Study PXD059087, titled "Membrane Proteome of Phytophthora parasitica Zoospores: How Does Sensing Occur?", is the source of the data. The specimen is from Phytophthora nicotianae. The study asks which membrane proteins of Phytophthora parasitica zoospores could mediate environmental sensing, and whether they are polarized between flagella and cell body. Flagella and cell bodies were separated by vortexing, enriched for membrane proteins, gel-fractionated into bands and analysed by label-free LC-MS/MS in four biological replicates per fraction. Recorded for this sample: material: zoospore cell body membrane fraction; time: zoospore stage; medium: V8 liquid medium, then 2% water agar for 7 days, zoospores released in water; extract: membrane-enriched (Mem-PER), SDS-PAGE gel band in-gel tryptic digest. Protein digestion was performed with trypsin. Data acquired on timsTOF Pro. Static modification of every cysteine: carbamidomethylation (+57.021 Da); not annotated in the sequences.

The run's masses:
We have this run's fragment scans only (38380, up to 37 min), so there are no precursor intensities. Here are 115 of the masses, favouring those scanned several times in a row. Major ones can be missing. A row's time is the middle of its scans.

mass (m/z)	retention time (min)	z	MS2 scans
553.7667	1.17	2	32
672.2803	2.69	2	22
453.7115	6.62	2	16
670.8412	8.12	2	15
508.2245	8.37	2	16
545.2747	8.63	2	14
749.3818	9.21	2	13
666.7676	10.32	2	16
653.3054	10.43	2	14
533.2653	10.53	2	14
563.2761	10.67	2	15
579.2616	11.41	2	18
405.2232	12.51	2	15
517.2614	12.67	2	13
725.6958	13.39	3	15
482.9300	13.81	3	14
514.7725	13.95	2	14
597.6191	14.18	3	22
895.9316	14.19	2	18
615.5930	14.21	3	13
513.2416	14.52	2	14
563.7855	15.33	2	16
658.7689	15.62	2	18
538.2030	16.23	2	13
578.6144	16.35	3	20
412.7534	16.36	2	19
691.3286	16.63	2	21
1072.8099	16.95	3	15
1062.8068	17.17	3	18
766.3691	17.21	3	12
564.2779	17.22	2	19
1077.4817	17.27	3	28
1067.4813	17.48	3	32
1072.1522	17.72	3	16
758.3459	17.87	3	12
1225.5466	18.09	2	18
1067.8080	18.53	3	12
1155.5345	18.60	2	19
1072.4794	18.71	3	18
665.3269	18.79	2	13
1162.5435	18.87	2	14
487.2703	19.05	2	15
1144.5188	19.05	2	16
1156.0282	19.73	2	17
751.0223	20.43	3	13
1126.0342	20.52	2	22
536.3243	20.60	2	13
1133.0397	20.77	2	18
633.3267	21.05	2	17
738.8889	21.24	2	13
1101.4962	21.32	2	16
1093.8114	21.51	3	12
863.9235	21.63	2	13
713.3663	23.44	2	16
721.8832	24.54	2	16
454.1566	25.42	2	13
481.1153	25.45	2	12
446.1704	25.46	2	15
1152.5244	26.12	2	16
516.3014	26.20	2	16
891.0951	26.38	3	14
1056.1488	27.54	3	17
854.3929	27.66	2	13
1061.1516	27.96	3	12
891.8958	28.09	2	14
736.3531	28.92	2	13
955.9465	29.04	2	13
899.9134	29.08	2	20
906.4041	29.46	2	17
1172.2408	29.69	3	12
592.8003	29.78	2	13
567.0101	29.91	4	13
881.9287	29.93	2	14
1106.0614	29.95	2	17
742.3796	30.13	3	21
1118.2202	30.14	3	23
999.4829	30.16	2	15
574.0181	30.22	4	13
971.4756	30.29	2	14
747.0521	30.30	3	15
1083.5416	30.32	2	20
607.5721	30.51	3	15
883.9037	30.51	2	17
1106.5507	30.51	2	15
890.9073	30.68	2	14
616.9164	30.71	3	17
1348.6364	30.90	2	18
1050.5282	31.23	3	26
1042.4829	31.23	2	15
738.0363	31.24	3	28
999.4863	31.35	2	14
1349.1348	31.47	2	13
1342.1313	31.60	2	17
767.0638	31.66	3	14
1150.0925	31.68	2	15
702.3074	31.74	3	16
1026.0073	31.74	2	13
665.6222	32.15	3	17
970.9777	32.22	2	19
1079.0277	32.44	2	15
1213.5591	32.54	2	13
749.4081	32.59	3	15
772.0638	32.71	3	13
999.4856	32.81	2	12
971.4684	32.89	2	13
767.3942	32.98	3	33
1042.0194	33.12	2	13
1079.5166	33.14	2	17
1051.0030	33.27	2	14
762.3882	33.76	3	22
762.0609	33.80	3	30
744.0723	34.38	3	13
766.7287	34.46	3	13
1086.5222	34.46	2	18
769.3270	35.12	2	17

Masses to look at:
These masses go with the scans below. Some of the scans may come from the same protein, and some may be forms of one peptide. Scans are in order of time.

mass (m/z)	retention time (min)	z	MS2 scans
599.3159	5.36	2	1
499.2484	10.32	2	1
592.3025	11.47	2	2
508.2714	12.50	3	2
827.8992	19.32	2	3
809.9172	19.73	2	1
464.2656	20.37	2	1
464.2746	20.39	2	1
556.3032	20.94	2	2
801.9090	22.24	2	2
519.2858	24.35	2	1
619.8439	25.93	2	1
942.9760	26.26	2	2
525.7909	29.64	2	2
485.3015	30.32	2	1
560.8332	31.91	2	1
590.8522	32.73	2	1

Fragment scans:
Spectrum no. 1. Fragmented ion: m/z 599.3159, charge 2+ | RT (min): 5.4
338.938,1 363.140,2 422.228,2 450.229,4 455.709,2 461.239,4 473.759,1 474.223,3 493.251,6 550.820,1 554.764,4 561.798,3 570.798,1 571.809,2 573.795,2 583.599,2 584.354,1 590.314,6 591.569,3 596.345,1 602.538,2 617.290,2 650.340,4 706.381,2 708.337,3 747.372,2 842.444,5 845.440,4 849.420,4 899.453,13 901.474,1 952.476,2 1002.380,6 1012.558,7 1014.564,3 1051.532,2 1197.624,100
Suggested sequence: GQLGHENLTTK
Reliability: 0.95
Alternatives: none
Peak identities:
450.229  y8²⁺
493.251  b5
561.798  y10-H2O²⁺
570.798  y10²⁺
590.314  parent-H2O²⁺
842.444  y7
849.420  b8
899.453  y8
1012.558  y9
1051.532  b10
1197.624  parent

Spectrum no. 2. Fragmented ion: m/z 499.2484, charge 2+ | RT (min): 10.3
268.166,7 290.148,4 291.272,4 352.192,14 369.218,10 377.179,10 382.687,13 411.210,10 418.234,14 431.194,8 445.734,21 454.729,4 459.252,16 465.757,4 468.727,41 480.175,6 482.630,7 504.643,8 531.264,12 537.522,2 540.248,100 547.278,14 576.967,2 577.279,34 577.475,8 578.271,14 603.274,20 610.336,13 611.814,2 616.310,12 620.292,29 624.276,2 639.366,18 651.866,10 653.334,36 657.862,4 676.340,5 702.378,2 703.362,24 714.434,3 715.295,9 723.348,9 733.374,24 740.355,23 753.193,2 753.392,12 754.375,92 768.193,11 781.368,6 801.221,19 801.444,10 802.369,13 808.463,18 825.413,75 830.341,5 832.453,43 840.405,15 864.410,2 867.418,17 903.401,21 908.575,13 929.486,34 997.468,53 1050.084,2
Suggested sequence: ATATLYSDR
Reliability: 0.95
Alternatives: none
Peak identities:
290.148  y2
377.179  y3
454.729  y8-H2O²⁺
540.248  y4
653.334  y5
754.375  y6
825.413  y7

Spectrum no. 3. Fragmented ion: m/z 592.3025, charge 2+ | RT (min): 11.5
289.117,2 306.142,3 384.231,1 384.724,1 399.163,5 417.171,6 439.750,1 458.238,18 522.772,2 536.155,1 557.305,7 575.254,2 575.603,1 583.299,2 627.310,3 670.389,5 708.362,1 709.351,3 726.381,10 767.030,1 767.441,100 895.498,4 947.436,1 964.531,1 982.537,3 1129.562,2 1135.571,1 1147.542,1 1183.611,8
Suggested sequence: SNSQPIVPEGR
Reliability: 0.99
Alternatives: none
Peak identities:
289.117  b3
384.231  y7²⁺
399.163  b4-H2O
417.171  b4
458.238  y4
557.305  y5
583.299  parent-H2O²⁺
627.310  b6
670.389  y6
708.362  b7-H2O
709.351  b7-NH3
726.381  b7
767.441  y7
895.498  y8
964.531  y9-H2O
982.537  y9
1183.611  parent

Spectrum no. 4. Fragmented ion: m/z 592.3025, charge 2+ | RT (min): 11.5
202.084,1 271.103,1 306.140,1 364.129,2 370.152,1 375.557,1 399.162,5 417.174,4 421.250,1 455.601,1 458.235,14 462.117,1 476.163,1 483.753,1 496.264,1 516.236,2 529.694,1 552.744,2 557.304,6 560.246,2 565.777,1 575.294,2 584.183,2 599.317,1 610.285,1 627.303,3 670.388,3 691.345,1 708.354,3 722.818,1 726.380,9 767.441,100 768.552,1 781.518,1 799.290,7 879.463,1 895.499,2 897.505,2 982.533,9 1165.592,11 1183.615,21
Same precursor as scan 3 and at about the same time. Shared peaks include that scan's b6, b7, y4, y5, y6, y7, y8 and y9.
Suggested sequence: SNSQPIVPEGR
Reliability: 0.99
Alternatives: none
Peak identities:
202.084  b2
271.103  b3-H2O
399.162  b4-H2O
417.174  b4
458.235  y4
557.304  y5
599.317  a6
610.285  b6-NH3
627.303  b6
670.388  y6
726.380  b7
767.441  y7
895.499  y8
982.533  y9

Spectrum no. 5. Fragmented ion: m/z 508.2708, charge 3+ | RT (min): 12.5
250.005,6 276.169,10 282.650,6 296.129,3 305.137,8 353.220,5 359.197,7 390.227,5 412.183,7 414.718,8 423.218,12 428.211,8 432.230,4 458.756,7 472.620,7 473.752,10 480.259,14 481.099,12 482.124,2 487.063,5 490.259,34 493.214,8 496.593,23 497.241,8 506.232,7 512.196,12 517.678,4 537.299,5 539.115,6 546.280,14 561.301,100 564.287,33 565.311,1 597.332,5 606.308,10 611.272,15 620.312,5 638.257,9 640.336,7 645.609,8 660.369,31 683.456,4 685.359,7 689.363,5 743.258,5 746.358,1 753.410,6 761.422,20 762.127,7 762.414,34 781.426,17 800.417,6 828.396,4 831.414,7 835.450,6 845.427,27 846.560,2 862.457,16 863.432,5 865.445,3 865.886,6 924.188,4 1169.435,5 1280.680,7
Suggested sequence: QGHLQPTTVAVDTR
Reliability: 0.99
Alternatives: none
Peak identities:
276.169  y2
282.650  b5²⁺
305.137  b3-H2O
423.218  b8-H2O²⁺
432.230  b8²⁺
480.259  y9²⁺
490.259  y4
546.280  b5-H2O
561.301  y5
564.287  b5
660.369  y6
689.363  y13-NH3²⁺
761.422  y7
845.427  b8-H2O
862.457  y8
863.432  b8

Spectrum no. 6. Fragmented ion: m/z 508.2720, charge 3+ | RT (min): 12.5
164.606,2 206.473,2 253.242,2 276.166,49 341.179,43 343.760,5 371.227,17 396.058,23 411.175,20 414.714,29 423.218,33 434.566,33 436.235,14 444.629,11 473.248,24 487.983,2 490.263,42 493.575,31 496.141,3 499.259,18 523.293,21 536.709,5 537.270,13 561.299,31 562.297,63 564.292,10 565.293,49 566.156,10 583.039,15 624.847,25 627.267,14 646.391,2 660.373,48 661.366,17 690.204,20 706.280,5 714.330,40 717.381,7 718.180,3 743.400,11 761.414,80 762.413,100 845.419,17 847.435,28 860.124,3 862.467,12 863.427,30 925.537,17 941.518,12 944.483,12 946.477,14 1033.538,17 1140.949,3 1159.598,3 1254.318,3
Same precursor as scan 5 and at about the same time. Recurring here: scan 5's b5, b8, y2, y4, y5, y6, y7 and y8.
Suggested sequence: QGHLQPTTVAVDTR
Reliability: 0.99
Alternatives: none
Peak identities:
276.166  y2
371.227  int TVAV
423.218  b8-H2O²⁺
436.235  b4
473.248  b9-NH3²⁺
490.263  y4
561.299  y5
564.292  b5
660.373  y6
743.400  y7-H2O
761.414  y7
845.419  b8-H2O
862.467  y8
863.427  b8
941.518  y9-H2O
944.483  b9-H2O
1033.538  b10

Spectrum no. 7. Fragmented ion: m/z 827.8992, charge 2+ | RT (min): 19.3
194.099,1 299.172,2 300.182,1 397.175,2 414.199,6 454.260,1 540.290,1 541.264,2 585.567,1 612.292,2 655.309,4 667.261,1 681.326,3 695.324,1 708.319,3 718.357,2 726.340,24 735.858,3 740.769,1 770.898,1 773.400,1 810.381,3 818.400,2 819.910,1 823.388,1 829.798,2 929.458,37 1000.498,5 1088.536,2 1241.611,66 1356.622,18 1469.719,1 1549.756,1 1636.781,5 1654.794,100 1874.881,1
Suggested sequence: NALDPGSAPGGGNPQFR
Reliability: 0.90
Alternatives: none
Peak identities:
299.172  b3
397.175  b4-NH3
414.199  b4
612.292  y13-H2O²⁺
655.309  b7
708.319  b8-H2O
718.357  y6
726.340  b8
823.388  b9
929.458  y9
1000.498  y10
1241.611  y13
1356.622  y14
1469.719  y15
1654.794  parent

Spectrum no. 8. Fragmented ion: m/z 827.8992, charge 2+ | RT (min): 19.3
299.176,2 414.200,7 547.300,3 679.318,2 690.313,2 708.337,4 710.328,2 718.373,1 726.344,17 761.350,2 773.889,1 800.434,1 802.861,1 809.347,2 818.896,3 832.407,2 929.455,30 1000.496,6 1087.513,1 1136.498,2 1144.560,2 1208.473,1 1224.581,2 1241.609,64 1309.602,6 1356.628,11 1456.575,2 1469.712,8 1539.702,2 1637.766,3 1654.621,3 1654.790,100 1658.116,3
Same precursor as scan 7 and at about the same time. Recurring here: that scan's b4, b8, y6, y9, y10, y13, y14 and y15.
Suggested sequence: NALDPGSAPGGGNPQFR
Reliability: 0.99
Alternatives: none
Peak identities:
299.176  b3
414.200  b4
547.300  y4
708.337  b8-H2O
718.373  y6
726.344  b8
818.896  parent-H2O²⁺
832.407  y8
929.455  y9
1000.496  y10
1087.513  y11
1144.560  y12
1224.581  y13-NH3
1241.609  y13
1356.628  y14
1469.712  y15
1654.790  parent

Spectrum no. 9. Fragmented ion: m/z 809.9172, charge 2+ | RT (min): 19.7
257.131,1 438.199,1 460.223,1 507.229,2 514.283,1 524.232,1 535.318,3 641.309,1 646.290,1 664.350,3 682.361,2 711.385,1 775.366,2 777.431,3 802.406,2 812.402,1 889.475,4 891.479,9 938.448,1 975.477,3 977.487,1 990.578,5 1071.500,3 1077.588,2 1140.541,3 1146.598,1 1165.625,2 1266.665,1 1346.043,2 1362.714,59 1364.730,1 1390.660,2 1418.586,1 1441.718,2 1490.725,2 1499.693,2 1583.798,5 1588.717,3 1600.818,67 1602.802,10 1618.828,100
Suggested sequence: QQPTSSVNLETSISK
Reliability: 0.90
Alternatives: none
Peak identities:
438.199  b4-NH3
535.318  y5
664.350  y6
777.431  y7
891.479  y8
938.448  b9-NH3
1077.588  y10
1146.598  y11-H2O
1362.714  y13
1618.828  parent

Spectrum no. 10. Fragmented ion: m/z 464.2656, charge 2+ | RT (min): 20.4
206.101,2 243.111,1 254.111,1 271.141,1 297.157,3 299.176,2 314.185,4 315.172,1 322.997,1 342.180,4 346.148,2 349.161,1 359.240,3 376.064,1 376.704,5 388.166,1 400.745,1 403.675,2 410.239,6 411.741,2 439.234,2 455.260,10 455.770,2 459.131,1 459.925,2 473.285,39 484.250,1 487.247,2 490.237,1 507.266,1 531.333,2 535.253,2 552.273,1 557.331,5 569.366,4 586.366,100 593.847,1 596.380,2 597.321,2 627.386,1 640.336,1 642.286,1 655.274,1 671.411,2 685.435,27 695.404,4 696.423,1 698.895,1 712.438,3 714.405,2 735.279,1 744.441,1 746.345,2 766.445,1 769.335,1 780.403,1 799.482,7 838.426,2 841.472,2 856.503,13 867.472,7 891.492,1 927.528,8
Suggested sequence: AGNVLNALR
Reliability: 0.90
Alternatives: none
Peak identities:
243.111  b3
271.141  int GNV
314.185  a4
342.180  b4
359.240  y3
455.260  b5
473.285  y4
552.273  b6-NH3
586.366  y5
640.336  b7
685.435  y6
799.482  y7
856.503  y8

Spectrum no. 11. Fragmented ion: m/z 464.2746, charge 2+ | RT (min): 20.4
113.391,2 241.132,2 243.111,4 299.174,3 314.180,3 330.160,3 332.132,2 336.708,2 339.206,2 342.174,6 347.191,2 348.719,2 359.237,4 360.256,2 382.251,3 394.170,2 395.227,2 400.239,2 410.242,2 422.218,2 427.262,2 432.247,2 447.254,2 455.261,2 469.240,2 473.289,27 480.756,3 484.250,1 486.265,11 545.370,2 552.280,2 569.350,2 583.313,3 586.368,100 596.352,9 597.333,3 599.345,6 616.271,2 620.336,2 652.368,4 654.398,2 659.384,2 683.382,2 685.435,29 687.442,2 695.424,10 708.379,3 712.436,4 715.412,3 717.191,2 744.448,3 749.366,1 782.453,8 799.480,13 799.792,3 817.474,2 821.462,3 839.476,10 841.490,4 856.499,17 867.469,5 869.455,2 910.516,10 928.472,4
The same precursor as scan 10 and at about the same time. The peaks in common include scan 10's b4, b5, y3, y4, y5, y6, y7 and y8.
Suggested sequence: AGNVLNALR
Reliability: 0.99
Alternatives: none
Peak identities:
243.111  b3
314.180  a4
342.174  b4
359.237  y3
400.239  y7²⁺
455.261  b5
473.289  y4
552.280  b6-NH3
569.350  y5-NH3
586.368  y5
685.435  y6
782.453  y7-NH3
799.480  y7
839.476  y8-NH3
856.499  y8

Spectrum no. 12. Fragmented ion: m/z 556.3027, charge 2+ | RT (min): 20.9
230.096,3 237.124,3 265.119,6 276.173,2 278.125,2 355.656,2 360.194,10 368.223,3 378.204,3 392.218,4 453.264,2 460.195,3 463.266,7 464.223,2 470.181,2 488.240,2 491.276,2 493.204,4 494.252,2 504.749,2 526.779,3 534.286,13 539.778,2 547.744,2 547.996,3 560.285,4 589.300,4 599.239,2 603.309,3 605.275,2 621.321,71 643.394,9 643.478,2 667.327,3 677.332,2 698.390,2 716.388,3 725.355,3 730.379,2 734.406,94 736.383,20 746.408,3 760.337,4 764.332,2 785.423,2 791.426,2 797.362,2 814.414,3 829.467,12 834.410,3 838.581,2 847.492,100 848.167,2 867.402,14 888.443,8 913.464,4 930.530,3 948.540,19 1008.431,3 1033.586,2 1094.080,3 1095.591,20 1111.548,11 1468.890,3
Suggested sequence: YTILSAATGSK
Reliability: 0.99
Alternatives: none
Peak identities:
237.124  a2
265.119  b2
360.194  b3-H2O
378.204  b3
392.218  y4
534.286  y6
603.309  y7-H2O
621.321  y7
734.406  y8
847.492  y9
930.530  y10-H2O
948.540  y10

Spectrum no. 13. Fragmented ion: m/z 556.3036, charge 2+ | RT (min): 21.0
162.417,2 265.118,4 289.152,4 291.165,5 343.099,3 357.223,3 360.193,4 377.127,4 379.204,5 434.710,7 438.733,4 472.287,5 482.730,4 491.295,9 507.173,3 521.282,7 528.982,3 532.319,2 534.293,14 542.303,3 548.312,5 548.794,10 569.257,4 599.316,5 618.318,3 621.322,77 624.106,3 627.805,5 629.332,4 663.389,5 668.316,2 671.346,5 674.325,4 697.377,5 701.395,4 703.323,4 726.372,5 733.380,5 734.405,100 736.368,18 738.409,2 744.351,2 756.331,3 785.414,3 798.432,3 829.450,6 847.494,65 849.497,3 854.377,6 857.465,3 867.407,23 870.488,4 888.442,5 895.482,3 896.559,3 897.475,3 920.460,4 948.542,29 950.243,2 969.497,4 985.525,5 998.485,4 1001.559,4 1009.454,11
Same precursor as scan 12 and at about the same time. The peaks in common include that scan's b2, y6, y7, y8, y9 and y10.
Suggested sequence: YTILSAATGSK
Reliability: 0.99
Alternatives: none
Peak identities:
265.118  b2
291.165  y3
360.193  b3-H2O
491.295  b4
534.293  y6
621.322  y7
734.405  y8
847.494  y9
948.542  y10

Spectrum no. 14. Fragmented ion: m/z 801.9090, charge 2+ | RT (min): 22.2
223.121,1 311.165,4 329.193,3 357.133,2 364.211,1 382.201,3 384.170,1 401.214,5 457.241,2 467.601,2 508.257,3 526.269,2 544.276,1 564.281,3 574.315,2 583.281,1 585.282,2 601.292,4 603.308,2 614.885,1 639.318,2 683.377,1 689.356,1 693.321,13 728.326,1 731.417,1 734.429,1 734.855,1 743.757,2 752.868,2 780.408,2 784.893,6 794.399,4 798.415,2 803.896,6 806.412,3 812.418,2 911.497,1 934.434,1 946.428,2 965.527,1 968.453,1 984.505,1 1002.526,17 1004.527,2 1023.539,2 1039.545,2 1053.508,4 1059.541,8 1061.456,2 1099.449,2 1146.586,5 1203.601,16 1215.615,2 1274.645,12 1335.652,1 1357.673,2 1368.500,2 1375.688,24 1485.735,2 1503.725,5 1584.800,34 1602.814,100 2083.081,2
Suggested sequence: VQTAGSGPVLEYEPR
Reliability: 0.99
Alternatives: none
Peak identities:
382.201  b4-H2O
401.214  y3
457.241  b5
526.269  b6-H2O
544.276  b6
564.281  y4
583.281  b7-H2O
601.292  b7
693.321  y5
806.412  y6
984.505  y8-H2O
1002.526  y8
1039.545  b11
1059.541  y9
1146.586  y10
1203.601  y11
1274.645  y12
1357.673  y13-H2O
1375.688  y13
1485.735  y14-H2O
1503.725  y14
1602.814  parent

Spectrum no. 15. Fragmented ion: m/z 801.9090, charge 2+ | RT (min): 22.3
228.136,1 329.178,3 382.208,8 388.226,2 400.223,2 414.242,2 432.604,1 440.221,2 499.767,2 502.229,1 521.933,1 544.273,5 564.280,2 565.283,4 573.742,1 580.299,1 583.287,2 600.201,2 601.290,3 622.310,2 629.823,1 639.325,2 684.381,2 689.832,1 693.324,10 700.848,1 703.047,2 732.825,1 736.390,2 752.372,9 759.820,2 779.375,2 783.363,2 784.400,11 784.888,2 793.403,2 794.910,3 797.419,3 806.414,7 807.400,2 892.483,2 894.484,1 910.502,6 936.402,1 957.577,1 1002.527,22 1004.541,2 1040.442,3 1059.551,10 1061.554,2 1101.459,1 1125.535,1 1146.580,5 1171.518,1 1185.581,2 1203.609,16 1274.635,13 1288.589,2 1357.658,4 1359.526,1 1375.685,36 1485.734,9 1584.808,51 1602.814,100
Same precursor as scan 14 and at about the same time. The peaks in common include that scan's y5, y6, y8, y9, y10, y11, y12 and y13.
Suggested sequence: VQTAGSGPVLEYEPR
Reliability: 0.99
Alternatives: none
Peak identities:
228.136  b2
329.178  b3
382.208  b4-H2O
400.223  b4
440.221  b5-NH3
544.273  b6
564.280  y4
565.283  y10-NH3²⁺
583.287  b7-H2O
601.290  b7
693.324  y5
752.372  y14²⁺
793.403  parent-NH3²⁺
797.419  b9
806.414  y6
892.483  b10-H2O
910.502  b10
1002.527  y8
1059.551  y9
1146.580  y10
1185.581  b12-NH3
1203.609  y11
1274.635  y12
1357.658  y13-H2O
1375.685  y13
1485.734  y14-H2O
1602.814  parent

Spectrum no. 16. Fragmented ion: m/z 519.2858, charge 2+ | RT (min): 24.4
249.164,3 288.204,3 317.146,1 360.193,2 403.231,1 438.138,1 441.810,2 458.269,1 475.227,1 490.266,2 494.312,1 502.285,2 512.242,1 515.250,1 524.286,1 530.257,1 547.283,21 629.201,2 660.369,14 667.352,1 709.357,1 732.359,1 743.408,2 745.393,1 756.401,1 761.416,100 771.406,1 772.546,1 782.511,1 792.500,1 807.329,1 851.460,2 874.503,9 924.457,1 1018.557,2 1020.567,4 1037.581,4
Suggested sequence: YITLGSDLR
Reliability: 0.65
Alternatives: YITLGSDIR, probability 0.35
The I/L forms fit the peaks equally well.
Peak identities (first sequence):
249.164  a2
288.204  y2
360.193  b3-H2O
403.231  y3
490.266  y4
530.257  y5-NH3
547.283  y5
660.369  y6
732.359  b7-H2O
743.408  y7-H2O
761.416  y7
874.503  y8

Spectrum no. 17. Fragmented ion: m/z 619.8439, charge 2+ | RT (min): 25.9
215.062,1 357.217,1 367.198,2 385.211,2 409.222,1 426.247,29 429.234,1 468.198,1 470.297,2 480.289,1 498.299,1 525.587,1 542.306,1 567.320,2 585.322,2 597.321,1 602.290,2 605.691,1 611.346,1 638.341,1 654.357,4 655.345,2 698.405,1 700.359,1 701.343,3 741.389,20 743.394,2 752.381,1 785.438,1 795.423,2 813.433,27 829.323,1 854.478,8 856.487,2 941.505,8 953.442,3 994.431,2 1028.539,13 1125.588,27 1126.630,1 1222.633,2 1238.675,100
Suggested sequence: LPSSISLDPGPR
Reliability: 0.99
Alternatives: none
Peak identities:
367.198  b4-H2O
385.211  b4
409.222  y4-NH3
426.247  y4
429.234  int ISLD
470.297  a5
480.289  b5-H2O
498.299  b5
567.320  b6-H2O
585.322  b6
654.357  y6
698.405  b7
741.389  y7
785.438  a8
795.423  b8-H2O
813.433  b8
854.478  y8
941.505  y9
1028.539  y10
1125.588  y11
1238.675  parent

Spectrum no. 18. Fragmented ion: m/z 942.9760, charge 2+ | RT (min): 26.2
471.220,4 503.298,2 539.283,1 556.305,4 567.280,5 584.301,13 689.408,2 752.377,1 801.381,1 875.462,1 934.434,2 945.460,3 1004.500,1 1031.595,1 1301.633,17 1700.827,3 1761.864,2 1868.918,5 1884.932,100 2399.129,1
Suggested sequence: LAGNDIPAEEADSVQLSR
Reliability: 0.90
Alternatives: none
Peak identities:
471.220  b5
503.298  y4
567.280  y10²⁺
584.301  b6
875.462  y8
1004.500  y9
1301.633  y12
1700.827  y16
1884.932  parent

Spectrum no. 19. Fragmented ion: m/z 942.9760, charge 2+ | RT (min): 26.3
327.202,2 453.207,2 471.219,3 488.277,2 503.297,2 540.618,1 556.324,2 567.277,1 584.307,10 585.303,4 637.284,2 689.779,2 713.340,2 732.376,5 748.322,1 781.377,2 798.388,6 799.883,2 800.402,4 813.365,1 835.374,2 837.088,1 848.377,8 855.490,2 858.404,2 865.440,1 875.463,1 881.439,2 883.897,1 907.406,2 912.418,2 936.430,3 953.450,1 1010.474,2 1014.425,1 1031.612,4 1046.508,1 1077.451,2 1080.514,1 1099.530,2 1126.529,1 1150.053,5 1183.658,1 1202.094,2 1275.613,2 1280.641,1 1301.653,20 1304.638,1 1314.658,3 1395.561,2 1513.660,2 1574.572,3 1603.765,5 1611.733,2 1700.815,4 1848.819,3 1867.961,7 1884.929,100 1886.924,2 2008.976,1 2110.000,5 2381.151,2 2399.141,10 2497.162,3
The same precursor as scan 18 and at about the same time. Shared peaks include scan 18's b5, b6, y4, y8, y10²⁺, y12 and y16.
Suggested sequence: LAGNDIPAEEADSVQLSR
Reliability: 0.85
Alternatives: something else, probability 0.15
Peak identities:
453.207  b5-H2O
471.219  b5
503.297  y4
567.277  y10²⁺
584.307  b6
875.463  y8
881.439  b9
1010.474  b10
1301.653  y12
1700.815  y16
1884.929  parent

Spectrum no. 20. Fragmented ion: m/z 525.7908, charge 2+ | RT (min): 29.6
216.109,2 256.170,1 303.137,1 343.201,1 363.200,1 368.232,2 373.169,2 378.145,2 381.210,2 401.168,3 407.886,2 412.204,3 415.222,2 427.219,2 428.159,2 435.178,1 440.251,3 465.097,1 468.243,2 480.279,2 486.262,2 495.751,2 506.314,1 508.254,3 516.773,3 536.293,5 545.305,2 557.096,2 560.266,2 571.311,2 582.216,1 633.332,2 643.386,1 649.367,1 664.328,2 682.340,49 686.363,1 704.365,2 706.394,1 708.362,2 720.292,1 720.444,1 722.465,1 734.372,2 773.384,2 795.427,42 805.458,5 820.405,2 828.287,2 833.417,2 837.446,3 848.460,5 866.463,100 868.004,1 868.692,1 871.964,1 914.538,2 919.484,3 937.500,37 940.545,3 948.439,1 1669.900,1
Suggested sequence: IAALSDVFSK
Reliability: 0.99
Alternatives: none
Peak identities:
256.170  b3
343.201  int AALS
363.200  y3-H2O
381.210  y3
415.222  int LSDV
480.279  y4
571.311  b6
664.328  y6-H2O
682.340  y6
795.427  y7
848.460  y8-H2O
866.463  y8
919.484  y9-H2O
937.500  y9

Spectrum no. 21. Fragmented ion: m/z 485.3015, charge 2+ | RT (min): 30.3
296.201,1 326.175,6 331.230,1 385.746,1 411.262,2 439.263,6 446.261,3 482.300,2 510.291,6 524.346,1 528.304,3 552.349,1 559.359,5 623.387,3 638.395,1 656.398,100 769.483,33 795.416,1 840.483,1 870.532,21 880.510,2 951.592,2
Suggested sequence: VTIPLDLAK
Reliability: 0.99
Alternatives: none
Peak identities:
296.201  b3-H2O
411.262  b4
446.261  y4
510.291  int PLDLA
524.346  b5
656.398  y6
769.483  y7
870.532  y8

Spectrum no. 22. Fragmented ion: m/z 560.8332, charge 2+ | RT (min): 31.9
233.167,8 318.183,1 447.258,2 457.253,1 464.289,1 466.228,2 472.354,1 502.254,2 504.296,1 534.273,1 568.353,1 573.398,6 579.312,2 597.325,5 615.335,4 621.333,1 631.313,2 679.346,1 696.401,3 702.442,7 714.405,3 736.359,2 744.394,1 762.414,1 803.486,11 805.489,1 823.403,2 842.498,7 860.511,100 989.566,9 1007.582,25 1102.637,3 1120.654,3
Suggested sequence: LFGTETLLVK
Reliability: 0.99
Alternatives: none
Peak identities:
233.167  a2
318.183  b3
472.354  y4
504.296  y9²⁺
573.398  y5
631.313  b6-H2O
702.442  y6
744.394  b7-H2O
762.414  b7
803.486  y7
842.498  y8-H2O
860.511  y8
989.566  y9-H2O
1007.582  y9

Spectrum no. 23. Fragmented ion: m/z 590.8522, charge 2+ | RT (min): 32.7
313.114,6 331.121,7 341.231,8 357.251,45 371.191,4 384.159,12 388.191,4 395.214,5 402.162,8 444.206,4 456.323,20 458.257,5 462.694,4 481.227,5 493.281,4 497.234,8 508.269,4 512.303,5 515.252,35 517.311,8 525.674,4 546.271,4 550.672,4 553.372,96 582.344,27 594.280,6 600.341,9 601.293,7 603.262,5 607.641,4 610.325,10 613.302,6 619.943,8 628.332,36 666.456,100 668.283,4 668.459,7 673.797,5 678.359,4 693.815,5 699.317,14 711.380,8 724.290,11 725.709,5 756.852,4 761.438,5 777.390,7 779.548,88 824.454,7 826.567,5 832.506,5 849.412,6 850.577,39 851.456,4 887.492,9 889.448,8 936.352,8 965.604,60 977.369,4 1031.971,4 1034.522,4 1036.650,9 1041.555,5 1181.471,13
Suggested sequence: GSADALLPVPLK
Reliability: 0.99
Alternatives: none
Peak identities:
313.114  b4-H2O
331.121  b4
357.251  y3
371.191  int ADAL
402.162  b5
456.323  y4
497.234  b6-H2O
515.252  b6
553.372  y5
582.344  parent-NH3²⁺
600.341  a7
610.325  b7-H2O
628.332  b7
666.456  y6
779.548  y7
824.454  b9
850.577  y8
965.604  y9
1036.650  y10

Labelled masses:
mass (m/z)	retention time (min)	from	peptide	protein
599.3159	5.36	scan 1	GQLGHENLTTK	B30.2/SPRY domain-containing protein (W2KQK4)
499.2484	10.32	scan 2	ATATLYSDR	B30.2/SPRY domain-containing protein (W2KQK4)
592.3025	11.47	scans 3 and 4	SNSQPIVPEGR	B30.2/SPRY domain-containing protein (W2KQK4)
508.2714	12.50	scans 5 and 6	QGHLQPTTVAVDTR	B30.2/SPRY domain-containing protein (W2KQK4)
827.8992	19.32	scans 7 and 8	NALDPGSAPGGGNPQFR	B30.2/SPRY domain-containing protein (W2KQK4)
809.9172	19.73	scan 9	QQPTSSVNLETSISK	B30.2/SPRY domain-containing protein (W2KQK4)
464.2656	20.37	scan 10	AGNVLNALR	B30.2/SPRY domain-containing protein (W2KQK4)
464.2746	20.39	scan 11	AGNVLNALR	B30.2/SPRY domain-containing protein (W2KQK4)
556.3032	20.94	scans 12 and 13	YTILSAATGSK	B30.2/SPRY domain-containing protein (W2KQK4)
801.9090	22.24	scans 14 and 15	VQTAGSGPVLEYEPR	B30.2/SPRY domain-containing protein (W2KQK4)
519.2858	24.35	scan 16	YITLGSDLR (I or L uncertain)	B30.2/SPRY domain-containing protein (W2KQK4)
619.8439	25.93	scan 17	LPSSISLDPGPR	B30.2/SPRY domain-containing protein (W2KQK4)
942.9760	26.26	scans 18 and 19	LAGNDIPAEEADSVQLSR	B30.2/SPRY domain-containing protein (W2KQK4)
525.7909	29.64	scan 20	IAALSDVFSK	B30.2/SPRY domain-containing protein (W2KQK4)
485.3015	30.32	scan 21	VTIPLDLAK	B30.2/SPRY domain-containing protein (W2KQK4)
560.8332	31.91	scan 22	LFGTETLLVK	B30.2/SPRY domain-containing protein (W2KQK4)
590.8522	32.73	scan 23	GSADALLPVPLK	B30.2/SPRY domain-containing protein (W2KQK4)

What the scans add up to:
- Scans 1, 2, 3, 4, 5, 6, 7, 8, 9, 10, 11, 12, 13, 14, 15, 16, 17, 18, 19, 20, 21, 22 and 23: 16 peptides of B30.2/SPRY domain-containing protein (L917_13431, W2KQK4). These scans cover residues 295-309, 444-454, 658-669, 1078-1089, 1148-1158, 1285-1293, 1324-1341, 1700-1713, 1785-1818, 1964-1980, 2399-2409, 2418-2426, 2723-2731 and 3052-3061 of its 6742 residues.